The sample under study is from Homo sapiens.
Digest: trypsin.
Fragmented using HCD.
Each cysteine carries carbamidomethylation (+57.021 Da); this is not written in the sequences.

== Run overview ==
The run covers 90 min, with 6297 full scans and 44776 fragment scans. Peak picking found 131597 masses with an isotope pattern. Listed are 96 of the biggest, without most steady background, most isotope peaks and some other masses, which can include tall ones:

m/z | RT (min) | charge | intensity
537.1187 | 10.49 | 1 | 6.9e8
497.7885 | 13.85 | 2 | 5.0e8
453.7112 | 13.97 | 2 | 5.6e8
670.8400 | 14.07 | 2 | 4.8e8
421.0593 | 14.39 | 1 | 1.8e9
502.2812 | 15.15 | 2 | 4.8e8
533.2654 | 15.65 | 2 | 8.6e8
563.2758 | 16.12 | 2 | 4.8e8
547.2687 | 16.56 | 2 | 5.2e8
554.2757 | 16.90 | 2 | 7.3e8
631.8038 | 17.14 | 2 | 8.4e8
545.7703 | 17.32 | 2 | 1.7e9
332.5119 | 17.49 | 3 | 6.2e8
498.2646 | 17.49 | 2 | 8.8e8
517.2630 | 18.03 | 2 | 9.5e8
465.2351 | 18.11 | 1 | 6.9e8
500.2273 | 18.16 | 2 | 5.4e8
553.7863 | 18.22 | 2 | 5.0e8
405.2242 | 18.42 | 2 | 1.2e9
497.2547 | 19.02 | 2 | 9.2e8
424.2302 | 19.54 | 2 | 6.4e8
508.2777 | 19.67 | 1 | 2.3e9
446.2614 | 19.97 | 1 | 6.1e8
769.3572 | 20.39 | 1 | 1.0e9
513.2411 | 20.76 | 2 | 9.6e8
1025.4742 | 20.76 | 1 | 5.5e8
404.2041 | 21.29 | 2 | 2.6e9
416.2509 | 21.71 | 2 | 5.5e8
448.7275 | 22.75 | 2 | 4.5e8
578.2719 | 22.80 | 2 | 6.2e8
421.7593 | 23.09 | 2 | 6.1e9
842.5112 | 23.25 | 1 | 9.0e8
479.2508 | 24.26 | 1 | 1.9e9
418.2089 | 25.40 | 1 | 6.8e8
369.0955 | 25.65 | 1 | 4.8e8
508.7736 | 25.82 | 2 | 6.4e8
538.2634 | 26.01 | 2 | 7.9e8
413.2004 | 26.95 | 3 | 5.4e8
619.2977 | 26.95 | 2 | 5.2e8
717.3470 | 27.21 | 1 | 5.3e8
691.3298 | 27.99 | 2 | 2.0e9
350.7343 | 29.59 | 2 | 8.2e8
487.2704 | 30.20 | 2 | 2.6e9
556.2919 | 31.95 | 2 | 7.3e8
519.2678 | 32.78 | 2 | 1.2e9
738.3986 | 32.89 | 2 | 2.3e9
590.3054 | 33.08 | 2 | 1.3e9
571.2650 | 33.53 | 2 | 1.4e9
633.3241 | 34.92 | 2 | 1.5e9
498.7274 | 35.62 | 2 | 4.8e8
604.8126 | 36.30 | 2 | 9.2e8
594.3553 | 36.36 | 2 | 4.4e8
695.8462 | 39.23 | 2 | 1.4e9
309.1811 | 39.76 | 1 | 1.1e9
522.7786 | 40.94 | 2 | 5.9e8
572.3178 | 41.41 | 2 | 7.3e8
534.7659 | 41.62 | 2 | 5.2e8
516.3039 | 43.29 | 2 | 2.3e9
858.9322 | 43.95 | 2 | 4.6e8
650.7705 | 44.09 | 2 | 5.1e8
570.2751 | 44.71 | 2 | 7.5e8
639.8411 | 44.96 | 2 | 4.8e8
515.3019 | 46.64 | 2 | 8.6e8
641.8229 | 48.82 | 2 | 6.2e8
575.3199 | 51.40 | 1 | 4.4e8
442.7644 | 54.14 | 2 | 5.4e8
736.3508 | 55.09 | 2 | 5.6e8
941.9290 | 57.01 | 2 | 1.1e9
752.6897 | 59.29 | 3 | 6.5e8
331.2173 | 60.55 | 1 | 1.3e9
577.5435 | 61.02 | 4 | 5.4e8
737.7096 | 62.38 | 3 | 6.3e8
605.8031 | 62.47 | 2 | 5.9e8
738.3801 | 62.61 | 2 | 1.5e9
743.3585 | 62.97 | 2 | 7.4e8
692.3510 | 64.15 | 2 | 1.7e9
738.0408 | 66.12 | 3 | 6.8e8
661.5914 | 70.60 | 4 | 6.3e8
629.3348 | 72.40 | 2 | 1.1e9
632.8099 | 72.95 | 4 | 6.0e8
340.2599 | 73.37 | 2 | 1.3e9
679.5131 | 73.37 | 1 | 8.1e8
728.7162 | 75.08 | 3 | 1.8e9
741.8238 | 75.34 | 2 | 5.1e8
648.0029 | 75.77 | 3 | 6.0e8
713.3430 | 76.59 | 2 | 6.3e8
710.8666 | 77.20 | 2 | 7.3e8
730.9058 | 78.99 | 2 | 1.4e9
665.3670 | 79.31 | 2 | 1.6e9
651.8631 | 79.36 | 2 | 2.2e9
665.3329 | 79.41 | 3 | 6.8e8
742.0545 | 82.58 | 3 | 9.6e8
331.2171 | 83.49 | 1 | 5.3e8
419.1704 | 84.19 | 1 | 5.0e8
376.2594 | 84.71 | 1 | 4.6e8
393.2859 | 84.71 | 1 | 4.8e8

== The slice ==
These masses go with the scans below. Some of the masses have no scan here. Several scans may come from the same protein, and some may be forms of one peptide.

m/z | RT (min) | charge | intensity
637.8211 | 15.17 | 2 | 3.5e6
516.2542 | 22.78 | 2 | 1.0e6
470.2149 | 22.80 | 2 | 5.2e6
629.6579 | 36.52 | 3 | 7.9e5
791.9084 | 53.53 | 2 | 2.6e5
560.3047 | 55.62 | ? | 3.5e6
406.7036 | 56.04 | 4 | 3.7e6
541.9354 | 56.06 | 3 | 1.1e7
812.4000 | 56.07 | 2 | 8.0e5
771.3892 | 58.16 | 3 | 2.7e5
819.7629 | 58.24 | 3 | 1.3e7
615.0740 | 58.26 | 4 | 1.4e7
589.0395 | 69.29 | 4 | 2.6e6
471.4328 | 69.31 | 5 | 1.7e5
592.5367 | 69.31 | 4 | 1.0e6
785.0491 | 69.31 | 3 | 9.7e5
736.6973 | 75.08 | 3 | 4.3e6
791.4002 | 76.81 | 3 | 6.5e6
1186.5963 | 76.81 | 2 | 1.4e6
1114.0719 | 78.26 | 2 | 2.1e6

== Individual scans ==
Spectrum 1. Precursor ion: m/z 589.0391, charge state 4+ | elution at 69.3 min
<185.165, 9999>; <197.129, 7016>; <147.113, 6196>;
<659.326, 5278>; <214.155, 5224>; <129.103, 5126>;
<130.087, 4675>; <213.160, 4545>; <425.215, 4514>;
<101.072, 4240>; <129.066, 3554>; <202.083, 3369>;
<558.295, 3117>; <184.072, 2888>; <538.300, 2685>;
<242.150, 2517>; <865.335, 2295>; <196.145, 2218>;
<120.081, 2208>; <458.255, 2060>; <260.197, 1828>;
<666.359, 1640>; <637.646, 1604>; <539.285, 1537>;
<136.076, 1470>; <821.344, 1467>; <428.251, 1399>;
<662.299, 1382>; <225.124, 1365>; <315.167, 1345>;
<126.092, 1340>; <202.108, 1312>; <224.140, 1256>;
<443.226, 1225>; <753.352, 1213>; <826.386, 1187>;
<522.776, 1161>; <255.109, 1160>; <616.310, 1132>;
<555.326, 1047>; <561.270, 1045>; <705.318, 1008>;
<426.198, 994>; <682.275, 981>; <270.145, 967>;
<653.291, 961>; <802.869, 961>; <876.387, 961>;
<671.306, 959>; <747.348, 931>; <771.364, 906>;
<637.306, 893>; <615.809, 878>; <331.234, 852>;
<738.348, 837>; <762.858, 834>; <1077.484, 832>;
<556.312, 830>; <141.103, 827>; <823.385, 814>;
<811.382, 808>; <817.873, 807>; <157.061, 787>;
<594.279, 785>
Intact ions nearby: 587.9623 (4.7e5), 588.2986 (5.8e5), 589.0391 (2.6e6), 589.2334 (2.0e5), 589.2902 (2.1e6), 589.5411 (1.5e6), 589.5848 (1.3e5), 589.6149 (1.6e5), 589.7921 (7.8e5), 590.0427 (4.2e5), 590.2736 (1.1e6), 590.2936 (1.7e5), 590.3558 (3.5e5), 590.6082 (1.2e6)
Peaks accounted for: y1 = 147.113; y2 = 260.197; y3 = 331.234; y8++ = 458.255; y9++ = 522.776; y10++ = 558.295; y12++ = 671.306; y14++ = 771.364; y17+++ = 637.646; b2 = 242.150; b4 = 443.226; b5 = 556.312; y1-H2O = 129.103; y1-NH3 = 130.087; y4-NH3 = 428.251; y12-H2O++ = 662.299; y15-H2O++ = 826.386; b2-H2O = 224.140; b2-NH3 = 225.124; b4-H2O = 425.215; b4-NH3 = 426.198; b5-H2O = 538.300; b5-NH3 = 539.285; b6-H2O = 666.359; a1 = 101.072; a2 = 214.155; internal SN-H2O = 184.072; internal SN = 202.083; internal ISN = 315.167
Suggested sequence: QISNLQQSISDAEQRGENALK with an aluminium ion in place of three protons (+23.958 Da) (unlocalised)
ID confidence: 90%

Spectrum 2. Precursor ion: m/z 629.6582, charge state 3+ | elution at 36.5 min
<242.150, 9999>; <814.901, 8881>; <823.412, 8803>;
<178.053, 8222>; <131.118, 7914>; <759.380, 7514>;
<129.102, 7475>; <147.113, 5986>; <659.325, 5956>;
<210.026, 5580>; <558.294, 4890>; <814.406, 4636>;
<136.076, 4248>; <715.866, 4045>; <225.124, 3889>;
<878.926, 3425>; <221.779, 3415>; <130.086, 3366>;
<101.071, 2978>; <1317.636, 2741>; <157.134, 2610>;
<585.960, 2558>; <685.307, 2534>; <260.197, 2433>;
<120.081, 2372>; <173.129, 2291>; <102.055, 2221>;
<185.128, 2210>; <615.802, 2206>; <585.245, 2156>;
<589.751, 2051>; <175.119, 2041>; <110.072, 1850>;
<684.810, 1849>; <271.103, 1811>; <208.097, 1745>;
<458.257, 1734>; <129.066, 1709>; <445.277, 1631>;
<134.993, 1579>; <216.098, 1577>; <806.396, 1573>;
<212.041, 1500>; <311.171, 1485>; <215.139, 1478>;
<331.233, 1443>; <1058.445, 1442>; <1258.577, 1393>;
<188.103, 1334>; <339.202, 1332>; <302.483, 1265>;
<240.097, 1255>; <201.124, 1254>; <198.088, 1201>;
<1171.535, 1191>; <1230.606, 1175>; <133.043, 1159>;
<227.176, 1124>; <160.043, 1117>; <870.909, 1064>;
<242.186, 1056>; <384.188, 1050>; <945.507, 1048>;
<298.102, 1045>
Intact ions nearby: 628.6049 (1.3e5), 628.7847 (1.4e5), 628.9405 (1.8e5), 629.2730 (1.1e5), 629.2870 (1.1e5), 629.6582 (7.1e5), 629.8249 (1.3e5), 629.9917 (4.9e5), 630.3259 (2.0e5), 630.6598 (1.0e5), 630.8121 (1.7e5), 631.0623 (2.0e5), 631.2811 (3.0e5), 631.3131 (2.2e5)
Relative to scan 1, this peptide measures about 466.17 Da lighter. Shared peaks include scan 1's y1, y2, y3, y8++ and y10++.
Peaks accounted for: y1 = 147.113; y2 = 260.197; y3 = 331.233; y4 = 445.277; y8++ = 458.257; y10++ = 558.294; y11 = 1230.606; y11++ = 615.802; y12 = 1317.636; y12++ = 659.325; y13++ = 715.866; y14++ = 759.380; y15++ = 823.412; b2 = 242.150; y1-H2O = 129.102; y1-NH3 = 130.086; y2-H2O = 242.186; y15-H2O++ = 814.406; y15-NH3++ = 814.901; y16-NH3++ = 878.926; b2-NH3 = 225.124; internal AL-CO = 157.134; internal SI-CO = 173.129; internal AL = 185.128; internal QS-CO = 188.103; internal QS-H2O = 198.088; internal SI = 201.124; internal QS = 216.098; immonium Q = 101.071; immonium E = 102.055
Suggested sequence: LQQSISDAEQRGENALK
ID confidence: 99%

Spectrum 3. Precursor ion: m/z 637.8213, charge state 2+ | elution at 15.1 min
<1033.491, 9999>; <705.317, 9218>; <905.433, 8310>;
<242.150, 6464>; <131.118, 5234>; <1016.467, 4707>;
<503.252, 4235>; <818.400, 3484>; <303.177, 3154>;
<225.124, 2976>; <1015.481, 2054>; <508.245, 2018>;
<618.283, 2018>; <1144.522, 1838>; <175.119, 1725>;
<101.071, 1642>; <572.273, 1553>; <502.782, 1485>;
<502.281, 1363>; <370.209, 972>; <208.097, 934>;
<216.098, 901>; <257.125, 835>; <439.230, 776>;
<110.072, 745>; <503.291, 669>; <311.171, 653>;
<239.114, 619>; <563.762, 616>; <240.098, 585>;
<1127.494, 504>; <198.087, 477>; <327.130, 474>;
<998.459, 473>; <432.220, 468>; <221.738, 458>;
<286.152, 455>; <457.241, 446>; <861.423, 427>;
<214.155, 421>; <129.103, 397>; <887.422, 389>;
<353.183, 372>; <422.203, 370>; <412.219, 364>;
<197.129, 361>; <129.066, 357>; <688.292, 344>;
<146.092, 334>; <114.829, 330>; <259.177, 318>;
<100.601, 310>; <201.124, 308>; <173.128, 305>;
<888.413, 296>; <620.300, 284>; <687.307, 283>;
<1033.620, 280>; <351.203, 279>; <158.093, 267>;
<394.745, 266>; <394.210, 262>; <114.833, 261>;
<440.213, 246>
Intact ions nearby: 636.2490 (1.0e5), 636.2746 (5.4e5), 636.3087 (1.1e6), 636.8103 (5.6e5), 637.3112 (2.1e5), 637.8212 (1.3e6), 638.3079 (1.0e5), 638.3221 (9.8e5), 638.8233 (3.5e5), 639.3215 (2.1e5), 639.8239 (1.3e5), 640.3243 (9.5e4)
Against scan 2, this peptide measures about 612.32 Da lighter. The peaks in common include scan 2's b2. Shifted by that mass: that scan's y11 to 618.283 (y5 here), y12 to 705.317 (y6 here).
Peaks accounted for: y1 = 175.119; y2 = 303.177; y3 = 432.220; y4 = 503.252; y5 = 618.283; y6 = 705.317; y7 = 818.400; y8 = 905.433; y9 = 1033.491; b2 = 242.150; b3 = 370.209; b4 = 457.241; y1-NH3 = 158.093; y2-NH3 = 286.152; y6-H2O = 687.307; y6-NH3 = 688.292; y8-H2O = 887.422; y8-NH3 = 888.413; y9-H2O = 1015.481; y9-NH3 = 1016.467; y9-H2O++ = 508.245; y10-NH3 = 1144.522; y10-H2O++ = 572.273; b2-NH3 = 225.124; b3-NH3 = 353.183; b4-H2O = 439.230; b4-NH3 = 440.213; a2 = 214.155; internal SI-CO = 173.128; internal QS-H2O = 198.087; internal SI = 201.124; internal QS = 216.098; internal QQ = 257.125; immonium Q = 101.071
Suggested sequence: LQQSISDAEQR
ID confidence: 99%

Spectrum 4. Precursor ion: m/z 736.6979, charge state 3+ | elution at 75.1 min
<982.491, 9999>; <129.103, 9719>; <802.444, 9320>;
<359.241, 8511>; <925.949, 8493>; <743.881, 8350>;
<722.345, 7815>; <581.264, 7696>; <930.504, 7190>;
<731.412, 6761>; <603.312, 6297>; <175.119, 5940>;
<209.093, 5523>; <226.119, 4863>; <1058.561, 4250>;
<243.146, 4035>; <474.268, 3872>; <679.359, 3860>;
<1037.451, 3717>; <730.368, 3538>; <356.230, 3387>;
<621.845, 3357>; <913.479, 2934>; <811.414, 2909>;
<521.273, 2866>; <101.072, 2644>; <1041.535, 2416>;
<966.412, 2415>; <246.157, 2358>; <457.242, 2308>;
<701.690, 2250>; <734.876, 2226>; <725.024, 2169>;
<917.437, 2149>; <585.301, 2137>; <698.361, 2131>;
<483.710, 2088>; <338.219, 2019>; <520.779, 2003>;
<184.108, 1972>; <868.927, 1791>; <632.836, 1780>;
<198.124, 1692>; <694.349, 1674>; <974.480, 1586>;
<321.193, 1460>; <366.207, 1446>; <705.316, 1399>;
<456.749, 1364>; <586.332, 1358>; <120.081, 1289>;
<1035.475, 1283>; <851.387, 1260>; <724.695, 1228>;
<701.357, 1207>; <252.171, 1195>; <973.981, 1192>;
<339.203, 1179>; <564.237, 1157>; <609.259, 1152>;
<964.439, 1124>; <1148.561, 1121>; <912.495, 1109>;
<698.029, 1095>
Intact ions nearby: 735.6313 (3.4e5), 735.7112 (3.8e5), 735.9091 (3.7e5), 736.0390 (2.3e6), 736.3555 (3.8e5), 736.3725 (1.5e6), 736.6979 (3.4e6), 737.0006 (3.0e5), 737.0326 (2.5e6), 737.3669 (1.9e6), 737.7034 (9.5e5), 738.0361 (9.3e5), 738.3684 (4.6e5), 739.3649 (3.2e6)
Peaks accounted for: y1 = 175.119; y2 = 246.157; y3 = 359.241; y4 = 474.268; y5 = 603.312; y6 = 731.412; y6++ = 366.207; y7 = 802.444; y8 = 930.504; y9 = 1058.561; y10++ = 586.332; y11++ = 621.845; y12++ = 679.359; y13++ = 743.881; b2 = 243.146; b3 = 356.230; b5 = 609.259; b6 = 722.345; b7 = 851.387; b8 = 966.412; b8++ = 483.710; b9 = 1037.451; y4-NH3 = 457.242; y5-H2O = 585.301; y8-H2O = 912.495; y8-NH3 = 913.479; y8-H2O++ = 456.749; y9-NH3 = 1041.535; y9-H2O++ = 520.779; y9-NH3++ = 521.273; y13-H2O++ = 734.876; y17-H2O++ = 974.480; b2-NH3 = 226.119; b3-H2O = 338.219; b3-NH3 = 339.203; b6-NH3 = 705.316; a5 = 581.264; a6 = 694.349; immonium Q = 101.072
Suggested sequence: NKLNDLEDALQQAKEDLAR plus an aluminium ion in place of three protons (+23.958 Da), site not determined
ID confidence: 90%

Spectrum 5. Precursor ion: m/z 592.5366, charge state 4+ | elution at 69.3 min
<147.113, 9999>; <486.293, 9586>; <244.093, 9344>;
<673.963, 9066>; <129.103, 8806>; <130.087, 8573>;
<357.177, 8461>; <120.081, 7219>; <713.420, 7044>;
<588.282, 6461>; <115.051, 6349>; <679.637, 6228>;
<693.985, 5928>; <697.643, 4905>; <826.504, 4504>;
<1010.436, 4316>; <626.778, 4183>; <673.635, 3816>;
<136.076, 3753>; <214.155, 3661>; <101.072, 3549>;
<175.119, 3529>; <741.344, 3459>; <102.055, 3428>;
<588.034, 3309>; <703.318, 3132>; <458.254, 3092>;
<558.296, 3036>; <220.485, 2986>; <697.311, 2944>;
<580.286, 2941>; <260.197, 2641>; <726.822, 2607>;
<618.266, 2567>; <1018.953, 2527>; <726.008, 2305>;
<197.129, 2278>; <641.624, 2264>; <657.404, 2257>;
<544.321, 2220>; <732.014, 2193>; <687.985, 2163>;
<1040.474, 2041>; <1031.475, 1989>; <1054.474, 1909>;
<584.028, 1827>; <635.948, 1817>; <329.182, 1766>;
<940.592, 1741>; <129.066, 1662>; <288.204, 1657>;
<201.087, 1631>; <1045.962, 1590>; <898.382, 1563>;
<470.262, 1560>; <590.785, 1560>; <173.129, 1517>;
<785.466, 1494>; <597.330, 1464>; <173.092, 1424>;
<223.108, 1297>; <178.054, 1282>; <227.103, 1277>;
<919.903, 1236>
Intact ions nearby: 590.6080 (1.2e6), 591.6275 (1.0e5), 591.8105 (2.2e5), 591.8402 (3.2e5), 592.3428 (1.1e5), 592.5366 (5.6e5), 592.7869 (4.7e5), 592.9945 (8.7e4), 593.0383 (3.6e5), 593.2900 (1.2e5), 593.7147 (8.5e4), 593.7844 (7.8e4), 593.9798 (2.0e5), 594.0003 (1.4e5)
Peaks accounted for: y1 = 147.113; y2 = 260.197; y8++ = 458.254; y10++ = 558.296; b3 = 329.182; b18++ = 1018.953; b19++ = 1054.474; y1-H2O = 129.103; y1-NH3 = 130.087; b18-NH3++ = 1010.436; b19-NH3++ = 1045.962; a1 = 101.072; a2 = 214.155; parent-H2O++++ = 588.034; parent-NH3++++ = 588.282; immonium E = 102.055
Suggested sequence: QISNLQQSISDAEQRGENALK + a calcium ion in place of two protons (+37.947 Da) (site open)
ID confidence: 40%

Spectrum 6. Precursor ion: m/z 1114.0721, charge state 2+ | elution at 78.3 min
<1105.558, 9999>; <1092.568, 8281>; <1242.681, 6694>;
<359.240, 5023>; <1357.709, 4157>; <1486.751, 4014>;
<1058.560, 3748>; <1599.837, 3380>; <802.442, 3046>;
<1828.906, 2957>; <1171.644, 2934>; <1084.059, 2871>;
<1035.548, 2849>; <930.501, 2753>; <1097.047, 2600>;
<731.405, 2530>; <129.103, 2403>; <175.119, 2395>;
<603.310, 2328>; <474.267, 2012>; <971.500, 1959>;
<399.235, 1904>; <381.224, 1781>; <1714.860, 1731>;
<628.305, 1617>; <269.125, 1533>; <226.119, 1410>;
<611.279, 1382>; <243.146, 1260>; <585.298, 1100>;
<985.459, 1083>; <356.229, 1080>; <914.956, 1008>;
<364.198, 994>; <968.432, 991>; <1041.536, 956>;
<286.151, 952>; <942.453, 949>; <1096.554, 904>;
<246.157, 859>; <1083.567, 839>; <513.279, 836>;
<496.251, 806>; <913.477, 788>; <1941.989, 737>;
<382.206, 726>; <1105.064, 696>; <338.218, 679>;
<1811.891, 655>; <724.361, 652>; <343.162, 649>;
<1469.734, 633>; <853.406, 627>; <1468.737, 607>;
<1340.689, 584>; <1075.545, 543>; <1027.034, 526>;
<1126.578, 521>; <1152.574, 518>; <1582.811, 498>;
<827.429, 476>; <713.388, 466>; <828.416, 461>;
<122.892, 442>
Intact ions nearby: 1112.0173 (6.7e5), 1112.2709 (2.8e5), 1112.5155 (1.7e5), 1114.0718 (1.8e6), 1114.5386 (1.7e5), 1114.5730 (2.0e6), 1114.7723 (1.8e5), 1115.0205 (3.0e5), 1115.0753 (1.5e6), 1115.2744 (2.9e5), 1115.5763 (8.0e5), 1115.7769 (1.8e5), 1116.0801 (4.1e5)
Relative to scan 4, the neutral mass is about 19.06 Da heavier. Shared peaks include that scan's y2, y3, y4, y5, y6, y7, y8 and y9. Shifted by that mass: scan 4's b5 to 628.305, b8 to 985.459.
Peaks accounted for: y1 = 175.119; y2 = 246.157; y3 = 359.240; y4 = 474.267; y5 = 603.310; y6 = 731.405; y7 = 802.442; y8 = 930.501; y9 = 1058.560; y10 = 1171.644; y11 = 1242.681; y12 = 1357.709; y13 = 1486.751; y14 = 1599.837; y15 = 1714.860; y16 = 1828.906; y16++ = 914.956; y17 = 1941.989; y17++ = 971.500; y18++ = 1035.548; b2 = 286.151; b3 = 399.235; b4 = 513.279; b5 = 628.305; b8 = 985.459; b10++ = 585.298; y6-H2O = 713.388; y8-NH3 = 913.477; y9-NH3 = 1041.536; y12-NH3 = 1340.689; y13-H2O = 1468.737; y13-NH3 = 1469.734; y14-NH3 = 1582.811; y16-NH3 = 1811.891; y18-NH3++ = 1027.034; b2-NH3 = 269.125; b3-H2O = 381.224; b3-NH3 = 382.206; b4-NH3 = 496.251; b5-NH3 = 611.279; b6-NH3 = 724.361; b7-NH3 = 853.406; b8-NH3 = 968.432; parent-H2O++ = 1105.064; parent-NH3++ = 1105.558; internal LND = 343.162; internal KLN = 356.229
Suggested sequence: (carb)-NKLNDLEDALQQAKEDLAR
ID confidence: 60%
Alternative assignments: NK(carb)LNDLEDALQQAKEDLAR, probability 25%

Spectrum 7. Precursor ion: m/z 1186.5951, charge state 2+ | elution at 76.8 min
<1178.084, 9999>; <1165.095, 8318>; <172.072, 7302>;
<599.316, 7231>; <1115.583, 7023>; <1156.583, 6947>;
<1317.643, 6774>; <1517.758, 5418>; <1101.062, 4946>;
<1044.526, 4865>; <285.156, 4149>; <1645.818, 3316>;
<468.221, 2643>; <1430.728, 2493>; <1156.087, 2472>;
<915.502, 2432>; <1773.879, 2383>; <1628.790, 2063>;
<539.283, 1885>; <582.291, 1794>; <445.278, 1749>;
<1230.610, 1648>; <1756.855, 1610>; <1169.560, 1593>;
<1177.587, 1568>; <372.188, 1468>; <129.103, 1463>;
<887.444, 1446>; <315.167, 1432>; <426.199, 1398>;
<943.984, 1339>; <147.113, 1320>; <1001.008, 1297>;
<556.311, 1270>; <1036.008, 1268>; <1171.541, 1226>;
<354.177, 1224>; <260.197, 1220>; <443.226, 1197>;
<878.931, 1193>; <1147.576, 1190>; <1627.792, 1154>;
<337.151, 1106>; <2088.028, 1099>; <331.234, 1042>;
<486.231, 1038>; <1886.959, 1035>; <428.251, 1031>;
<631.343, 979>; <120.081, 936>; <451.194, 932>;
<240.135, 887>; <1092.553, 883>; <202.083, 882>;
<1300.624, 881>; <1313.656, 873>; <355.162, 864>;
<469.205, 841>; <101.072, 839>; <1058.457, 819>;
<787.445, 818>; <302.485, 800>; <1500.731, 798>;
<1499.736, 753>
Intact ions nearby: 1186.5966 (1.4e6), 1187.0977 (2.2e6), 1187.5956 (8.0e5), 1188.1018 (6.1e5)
Against scan 1, this peptide measures about 19.05 Da heavier. The peaks in common include that scan's y1, y2 and y3.
Peaks accounted for: y1 = 147.113; y2 = 260.197; y3 = 331.234; y4 = 445.278; y6 = 631.343; y7 = 787.445; y8 = 915.502; y10 = 1115.583; y11 = 1230.610; y12 = 1317.643; y13 = 1430.728; y14 = 1517.758; y15 = 1645.818; y16 = 1773.879; y16++ = 887.444; y17 = 1886.959; y17++ = 943.984; y18++ = 1001.008; y19 = 2088.028; y20++ = 1101.062; b1 = 172.072; b2 = 285.156; b3 = 372.188; b4 = 486.231; b5 = 599.316; y1-H2O = 129.103; y4-NH3 = 428.251; y5-H2O = 556.311; y12-NH3 = 1300.624; y14-H2O = 1499.736; y14-NH3 = 1500.731; y15-NH3 = 1628.790; y16-NH3 = 1756.855; y16-NH3++ = 878.931; y19-NH3++ = 1036.008; y20-NH3++ = 1092.553; b3-H2O = 354.177; b3-NH3 = 355.162; b4-H2O = 468.221; b4-NH3 = 469.205; b5-NH3 = 582.291; parent-H2O++ = 1177.587; parent-NH3++ = 1178.084; internal SN = 202.083; internal ISN = 315.167; internal SNLQ = 443.226; immonium Q = 101.072
Suggested sequence: (carb)-QISNLQQSISDAEQRGENALK
ID confidence: 90%

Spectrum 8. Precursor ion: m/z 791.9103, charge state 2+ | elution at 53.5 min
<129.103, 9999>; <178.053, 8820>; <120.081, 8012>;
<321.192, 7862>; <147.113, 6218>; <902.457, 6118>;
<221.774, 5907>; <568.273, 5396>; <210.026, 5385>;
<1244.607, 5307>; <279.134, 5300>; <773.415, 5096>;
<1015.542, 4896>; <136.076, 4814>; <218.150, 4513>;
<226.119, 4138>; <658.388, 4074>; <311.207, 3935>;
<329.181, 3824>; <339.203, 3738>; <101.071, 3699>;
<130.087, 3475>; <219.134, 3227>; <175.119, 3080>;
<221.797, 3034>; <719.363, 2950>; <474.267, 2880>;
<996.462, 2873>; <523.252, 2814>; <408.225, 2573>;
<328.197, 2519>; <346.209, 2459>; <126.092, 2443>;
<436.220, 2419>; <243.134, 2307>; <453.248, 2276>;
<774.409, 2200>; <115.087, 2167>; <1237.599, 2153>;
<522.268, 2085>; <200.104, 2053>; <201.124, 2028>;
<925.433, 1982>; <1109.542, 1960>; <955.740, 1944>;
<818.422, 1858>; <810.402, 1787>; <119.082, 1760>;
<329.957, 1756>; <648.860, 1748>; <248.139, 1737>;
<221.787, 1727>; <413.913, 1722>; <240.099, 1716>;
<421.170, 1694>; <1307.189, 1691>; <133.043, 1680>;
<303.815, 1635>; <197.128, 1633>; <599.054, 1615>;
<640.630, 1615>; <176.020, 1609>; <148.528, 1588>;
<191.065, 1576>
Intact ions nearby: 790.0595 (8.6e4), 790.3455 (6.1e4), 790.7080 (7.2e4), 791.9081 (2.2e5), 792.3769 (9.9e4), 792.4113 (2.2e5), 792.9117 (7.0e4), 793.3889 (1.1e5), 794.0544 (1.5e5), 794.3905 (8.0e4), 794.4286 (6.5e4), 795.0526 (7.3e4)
Peaks accounted for: y1 = 147.113; y2 = 218.150; y3 = 346.209; y4 = 474.267; y6 = 658.388; y7 = 773.415; y8 = 902.457; y9 = 1015.542; y11 = 1244.607; b2 = 226.119; b3 = 339.203; b4 = 453.248; b5 = 568.273; b7 = 810.402; b8 = 925.433; b9 = 996.462; b10 = 1109.542; b11 = 1237.599; y1-H2O = 129.103; y1-NH3 = 130.087; y2-NH3 = 201.124; y3-H2O = 328.197; y3-NH3 = 329.181; b3-H2O = 321.192; b4-NH3 = 436.220; a3 = 311.207; internal QA = 200.104; internal LE = 243.134; immonium Q = 101.071
Suggested sequence: N(-nh3)KLNDLEDALQQAK
ID confidence: 75%

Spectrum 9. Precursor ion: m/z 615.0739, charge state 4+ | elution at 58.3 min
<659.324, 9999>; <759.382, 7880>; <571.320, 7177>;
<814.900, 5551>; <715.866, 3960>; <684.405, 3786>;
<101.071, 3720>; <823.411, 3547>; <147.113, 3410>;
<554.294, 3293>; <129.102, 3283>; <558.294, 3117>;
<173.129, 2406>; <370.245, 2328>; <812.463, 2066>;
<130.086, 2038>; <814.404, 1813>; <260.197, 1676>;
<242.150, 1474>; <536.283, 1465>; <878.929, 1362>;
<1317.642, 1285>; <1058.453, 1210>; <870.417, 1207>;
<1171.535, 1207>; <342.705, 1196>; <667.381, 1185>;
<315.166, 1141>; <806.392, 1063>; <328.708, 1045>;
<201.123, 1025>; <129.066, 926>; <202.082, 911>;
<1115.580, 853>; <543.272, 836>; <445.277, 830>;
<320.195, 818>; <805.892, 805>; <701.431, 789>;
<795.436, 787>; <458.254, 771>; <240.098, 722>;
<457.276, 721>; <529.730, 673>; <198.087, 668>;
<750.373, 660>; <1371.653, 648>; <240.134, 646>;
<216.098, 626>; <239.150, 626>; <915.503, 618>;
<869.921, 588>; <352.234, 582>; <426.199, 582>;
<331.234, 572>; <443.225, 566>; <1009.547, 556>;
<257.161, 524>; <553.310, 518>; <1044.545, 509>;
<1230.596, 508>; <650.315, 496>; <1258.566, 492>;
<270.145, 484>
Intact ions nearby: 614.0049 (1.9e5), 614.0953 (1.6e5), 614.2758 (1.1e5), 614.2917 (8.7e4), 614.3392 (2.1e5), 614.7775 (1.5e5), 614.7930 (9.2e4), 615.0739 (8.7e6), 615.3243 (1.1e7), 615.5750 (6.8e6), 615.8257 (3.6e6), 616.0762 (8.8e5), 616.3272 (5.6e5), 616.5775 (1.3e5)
Against scan 2, the neutral mass is about 570.31 Da heavier. Shared peaks include that scan's y4, y8++, y10++, y12, y12++, y13++, y14++ and y15++. Moved by the same mass: that scan's b2 to 812.463 (b7 here).
Peaks accounted for: y1 = 147.113; y2 = 260.197; y3 = 331.234; y4 = 445.277; y8 = 915.503; y8++ = 458.254; y9 = 1044.545; y10 = 1115.580; y10++ = 558.294; y12 = 1317.642; y12++ = 659.324; y13++ = 715.866; y14++ = 759.382; y15++ = 823.411; b2 = 257.161; b3 = 370.245; b4 = 457.276; b5 = 571.320; b6 = 684.405; b6++ = 342.705; b7 = 812.463; y1-H2O = 129.102; y1-NH3 = 130.086; y12-H2O++ = 650.315; y14-H2O++ = 750.373; y15-H2O++ = 814.404; y15-NH3++ = 814.900; y16-NH3++ = 878.929; b2-H2O = 239.150; b2-NH3 = 240.134; b3-H2O = 352.234; b5-H2O = 553.310; b5-NH3 = 554.294; b6-NH3 = 667.381; b7-NH3 = 795.436; b9-H2O = 1009.547; internal IS-CO = 173.129; internal QS-H2O = 198.087; internal IS = 201.123; internal SN = 202.082; internal QS = 216.098; internal QI = 242.150; internal ISN = 315.166; internal QISN = 443.225; immonium Q = 101.071
Suggested sequence: KQISNLQQSISDAEQRGENALK
ID confidence: 99%

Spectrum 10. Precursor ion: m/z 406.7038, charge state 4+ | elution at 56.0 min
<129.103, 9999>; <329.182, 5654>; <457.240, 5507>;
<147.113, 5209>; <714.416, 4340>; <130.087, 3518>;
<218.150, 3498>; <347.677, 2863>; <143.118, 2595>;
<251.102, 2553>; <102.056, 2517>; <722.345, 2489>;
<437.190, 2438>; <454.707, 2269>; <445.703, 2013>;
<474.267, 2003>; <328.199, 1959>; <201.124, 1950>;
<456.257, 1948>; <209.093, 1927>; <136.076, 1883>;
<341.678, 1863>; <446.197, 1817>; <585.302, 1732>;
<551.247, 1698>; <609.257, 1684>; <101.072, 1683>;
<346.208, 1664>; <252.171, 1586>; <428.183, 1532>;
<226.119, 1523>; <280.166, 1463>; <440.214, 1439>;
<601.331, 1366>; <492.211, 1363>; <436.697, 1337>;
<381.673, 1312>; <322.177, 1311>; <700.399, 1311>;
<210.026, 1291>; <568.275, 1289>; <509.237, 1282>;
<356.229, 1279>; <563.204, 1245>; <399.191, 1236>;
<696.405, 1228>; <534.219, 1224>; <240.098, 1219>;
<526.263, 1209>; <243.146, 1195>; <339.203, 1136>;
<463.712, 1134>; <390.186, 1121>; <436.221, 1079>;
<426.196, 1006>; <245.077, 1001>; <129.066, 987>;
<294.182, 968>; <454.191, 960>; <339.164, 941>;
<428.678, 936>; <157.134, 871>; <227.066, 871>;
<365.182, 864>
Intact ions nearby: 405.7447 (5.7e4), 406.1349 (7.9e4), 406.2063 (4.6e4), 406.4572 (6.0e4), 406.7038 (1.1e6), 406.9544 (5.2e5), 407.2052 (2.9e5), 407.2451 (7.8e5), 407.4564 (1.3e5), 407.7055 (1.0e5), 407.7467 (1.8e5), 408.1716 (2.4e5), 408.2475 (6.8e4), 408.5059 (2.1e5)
Relative to scan 4, the neutral mass is about 584.29 Da lighter. Shared peaks include that scan's b2, b3, b5 and b6. Shifted by that mass, divided by the ion's charge: scan 4's y8 to 346.208 (y3 here), y9 to 474.267 (y4 here), y10++ to 294.182 (y5++ here).
Peaks accounted for: y1 = 147.113; y2 = 218.150; y3 = 346.208; y4 = 474.267; y5++ = 294.182; b2 = 243.146; b3 = 356.229; b5 = 609.257; b6 = 722.345; b7++ = 426.196; y1-H2O = 129.103; y1-NH3 = 130.087; y2-NH3 = 201.124; y3-H2O = 328.199; y3-NH3 = 329.182; y4-H2O = 456.257; y4-NH3 = 457.240; b2-NH3 = 226.119; b3-NH3 = 339.203; immonium Q = 101.072; immonium E = 102.056
Suggested sequence: NKLNDLEDALQQAK and an aluminium ion in place of three protons (+23.958 Da), position not fixed by the fragments
ID confidence: 90%

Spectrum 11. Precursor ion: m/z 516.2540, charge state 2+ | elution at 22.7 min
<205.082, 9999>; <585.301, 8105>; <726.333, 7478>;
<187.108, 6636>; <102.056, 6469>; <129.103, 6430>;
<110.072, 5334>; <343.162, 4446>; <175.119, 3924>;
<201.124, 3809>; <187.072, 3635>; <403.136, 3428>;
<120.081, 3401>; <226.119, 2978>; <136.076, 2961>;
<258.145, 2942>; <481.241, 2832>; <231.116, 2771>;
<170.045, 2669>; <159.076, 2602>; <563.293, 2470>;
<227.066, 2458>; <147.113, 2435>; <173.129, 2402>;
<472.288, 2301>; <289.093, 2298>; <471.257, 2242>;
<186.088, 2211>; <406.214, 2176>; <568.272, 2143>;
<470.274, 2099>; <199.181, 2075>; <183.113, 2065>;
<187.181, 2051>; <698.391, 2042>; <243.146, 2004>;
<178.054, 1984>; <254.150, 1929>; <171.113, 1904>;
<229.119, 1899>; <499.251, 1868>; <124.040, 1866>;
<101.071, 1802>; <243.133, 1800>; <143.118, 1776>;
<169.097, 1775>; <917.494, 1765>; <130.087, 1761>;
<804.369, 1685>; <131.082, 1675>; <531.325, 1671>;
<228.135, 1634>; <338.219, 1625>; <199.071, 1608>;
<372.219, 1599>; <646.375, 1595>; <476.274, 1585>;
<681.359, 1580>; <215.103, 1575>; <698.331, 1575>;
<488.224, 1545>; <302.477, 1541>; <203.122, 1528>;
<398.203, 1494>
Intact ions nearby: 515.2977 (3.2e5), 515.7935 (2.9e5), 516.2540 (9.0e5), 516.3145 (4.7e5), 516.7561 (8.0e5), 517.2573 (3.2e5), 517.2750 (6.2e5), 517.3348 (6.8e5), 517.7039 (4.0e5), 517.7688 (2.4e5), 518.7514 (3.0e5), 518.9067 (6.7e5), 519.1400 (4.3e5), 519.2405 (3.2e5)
Peaks accounted for: y2 = 205.082; b2 = 243.146; b4 = 470.274; b5 = 585.301; b6 = 698.391; y2-H2O = 187.072; b2-NH3 = 226.119; b3-H2O = 338.219; b5-NH3 = 568.272; b6-NH3 = 681.359; internal LND = 343.162; internal KLND = 471.257; immonium E = 102.056
Suggested sequence: NKLNDLEDA
ID confidence: 99%

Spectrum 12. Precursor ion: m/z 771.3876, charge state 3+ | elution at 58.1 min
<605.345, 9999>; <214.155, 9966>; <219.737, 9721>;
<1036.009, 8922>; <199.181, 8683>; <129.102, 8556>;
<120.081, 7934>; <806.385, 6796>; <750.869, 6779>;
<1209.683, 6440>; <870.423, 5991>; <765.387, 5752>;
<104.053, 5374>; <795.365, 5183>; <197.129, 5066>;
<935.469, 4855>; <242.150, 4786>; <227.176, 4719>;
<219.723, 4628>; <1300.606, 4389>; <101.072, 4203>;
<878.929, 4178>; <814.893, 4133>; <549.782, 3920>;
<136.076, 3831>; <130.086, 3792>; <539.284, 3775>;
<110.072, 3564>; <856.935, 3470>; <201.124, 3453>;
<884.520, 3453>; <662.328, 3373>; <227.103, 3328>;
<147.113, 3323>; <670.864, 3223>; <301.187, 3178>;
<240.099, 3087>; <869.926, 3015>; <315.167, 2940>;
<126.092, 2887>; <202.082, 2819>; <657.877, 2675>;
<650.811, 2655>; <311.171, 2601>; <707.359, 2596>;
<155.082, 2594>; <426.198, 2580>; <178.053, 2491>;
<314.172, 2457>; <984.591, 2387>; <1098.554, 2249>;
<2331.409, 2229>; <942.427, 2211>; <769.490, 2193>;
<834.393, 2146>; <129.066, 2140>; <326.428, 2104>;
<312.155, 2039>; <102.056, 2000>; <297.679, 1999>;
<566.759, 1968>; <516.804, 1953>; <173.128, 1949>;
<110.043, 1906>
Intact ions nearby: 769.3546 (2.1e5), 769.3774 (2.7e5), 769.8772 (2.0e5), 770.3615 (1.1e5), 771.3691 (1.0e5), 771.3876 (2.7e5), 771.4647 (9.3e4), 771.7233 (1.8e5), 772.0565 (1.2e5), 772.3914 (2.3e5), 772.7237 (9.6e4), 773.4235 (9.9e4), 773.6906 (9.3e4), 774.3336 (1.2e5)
Against scan 1, the neutral mass is about 40.99 Da lighter. Shared peaks include scan 1's b2 and y1. Shifted by that mass, divided by the ion's charge: that scan's y12++ to 650.811, y14++ to 750.869.
Peaks accounted for: y1 = 147.113; y10 = 1098.554; y10++ = 549.782; y12 = 1300.606; y12++ = 650.811; y13++ = 707.359; y14++ = 750.869; y15++ = 814.893; y16++ = 878.929; y17++ = 935.469; y19++ = 1036.009; b2 = 242.150; b16++ = 869.926; y1-H2O = 129.102; y1-NH3 = 130.086; y15-NH3++ = 806.385; y16-NH3++ = 870.423; b3-H2O = 311.171; b3-NH3 = 312.155; b4-NH3 = 426.198; b5-NH3 = 539.284; a1 = 101.072; a2 = 214.155; a3 = 301.187; parent-H2O+++ = 765.387; internal IS-CO = 173.128; internal IS = 201.124; internal SN = 202.082; internal ISN = 315.167; immonium E = 102.056
Suggested sequence: QISNLQQSISDAEQ(-nh3)RGENALK
ID confidence: 60%
Alternative assignments: QISNLQQSISDAEQRGEN(-nh3)ALK, probability 10%

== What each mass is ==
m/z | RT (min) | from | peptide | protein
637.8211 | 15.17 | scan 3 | LQQSISDAEQR | KRT1 (or a close relative)
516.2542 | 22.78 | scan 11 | NKLNDLEDA | KRT1 (or a close relative)
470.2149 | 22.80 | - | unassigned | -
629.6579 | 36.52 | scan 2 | LQQSISDAEQRGENALK | KRT1 (or a close relative)
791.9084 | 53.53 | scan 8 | N(-nh3)KLNDLEDALQQAK (uncertain) | KRT1 (or a close relative), if the peptide is right
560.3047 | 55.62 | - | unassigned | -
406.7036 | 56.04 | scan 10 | NKLNDLEDALQQAK with an aluminium ion in place of three protons (+23.958 Da) (unlocalised) | KRT1 (or a close relative)
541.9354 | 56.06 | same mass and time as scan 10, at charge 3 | NKLNDLEDALQQAK with an aluminium ion in place of three protons (+23.958 Da); the site is not settled | KRT1 (or a close relative)
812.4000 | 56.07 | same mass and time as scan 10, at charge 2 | NKLNDLEDALQQAK + an aluminium ion in place of three protons (+23.958 Da) (site open) | KRT1 (or a close relative)
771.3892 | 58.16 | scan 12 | QISNLQQSISDAEQ(-nh3)RGENALK (uncertain) | KRT1 (or a close relative), if the peptide is right
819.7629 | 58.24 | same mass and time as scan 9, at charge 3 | KQISNLQQSISDAEQRGENALK | KRT1 (or a close relative)
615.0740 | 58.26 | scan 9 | KQISNLQQSISDAEQRGENALK | KRT1 (or a close relative)
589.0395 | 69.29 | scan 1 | QISNLQQSISDAEQRGENALK and an aluminium ion in place of three protons (+23.958 Da), position not fixed by the fragments | KRT1 (or a close relative)
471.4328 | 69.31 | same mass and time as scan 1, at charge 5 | QISNLQQSISDAEQRGENALK and an aluminium ion in place of three protons (+23.958 Da), position not fixed by the fragments | KRT1 (or a close relative)
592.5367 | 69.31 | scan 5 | QISNLQQSISDAEQRGENALK with a calcium ion in place of two protons (+37.947 Da) (unlocalised) (only a guess) | KRT1 (or a close relative), if the peptide is right
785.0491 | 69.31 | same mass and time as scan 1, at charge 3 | QISNLQQSISDAEQRGENALK + an aluminium ion in place of three protons (+23.958 Da) (site open) | KRT1 (or a close relative)
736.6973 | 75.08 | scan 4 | NKLNDLEDALQQAKEDLAR plus an aluminium ion in place of three protons (+23.958 Da), site not determined | KRT1 (or a close relative)
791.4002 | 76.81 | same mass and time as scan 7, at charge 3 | (carb)-QISNLQQSISDAEQRGENALK | KRT1 (or a close relative)
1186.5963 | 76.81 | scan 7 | (carb)-QISNLQQSISDAEQRGENALK | KRT1 (or a close relative)
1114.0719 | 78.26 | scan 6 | (carb)-NKLNDLEDALQQAKEDLAR (site uncertain) | KRT1 (or a close relative)

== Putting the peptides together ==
- Scans 1, 2, 3, 4, 6, 7, 9, 10 and 11: 7 peptides of Keratin, type II cytoskeletal 1 (KRT1, P04264). These scans cover residues 417-438 and 442-460 of its 644 residues. Scans 5, 8 and 12 may belong here too.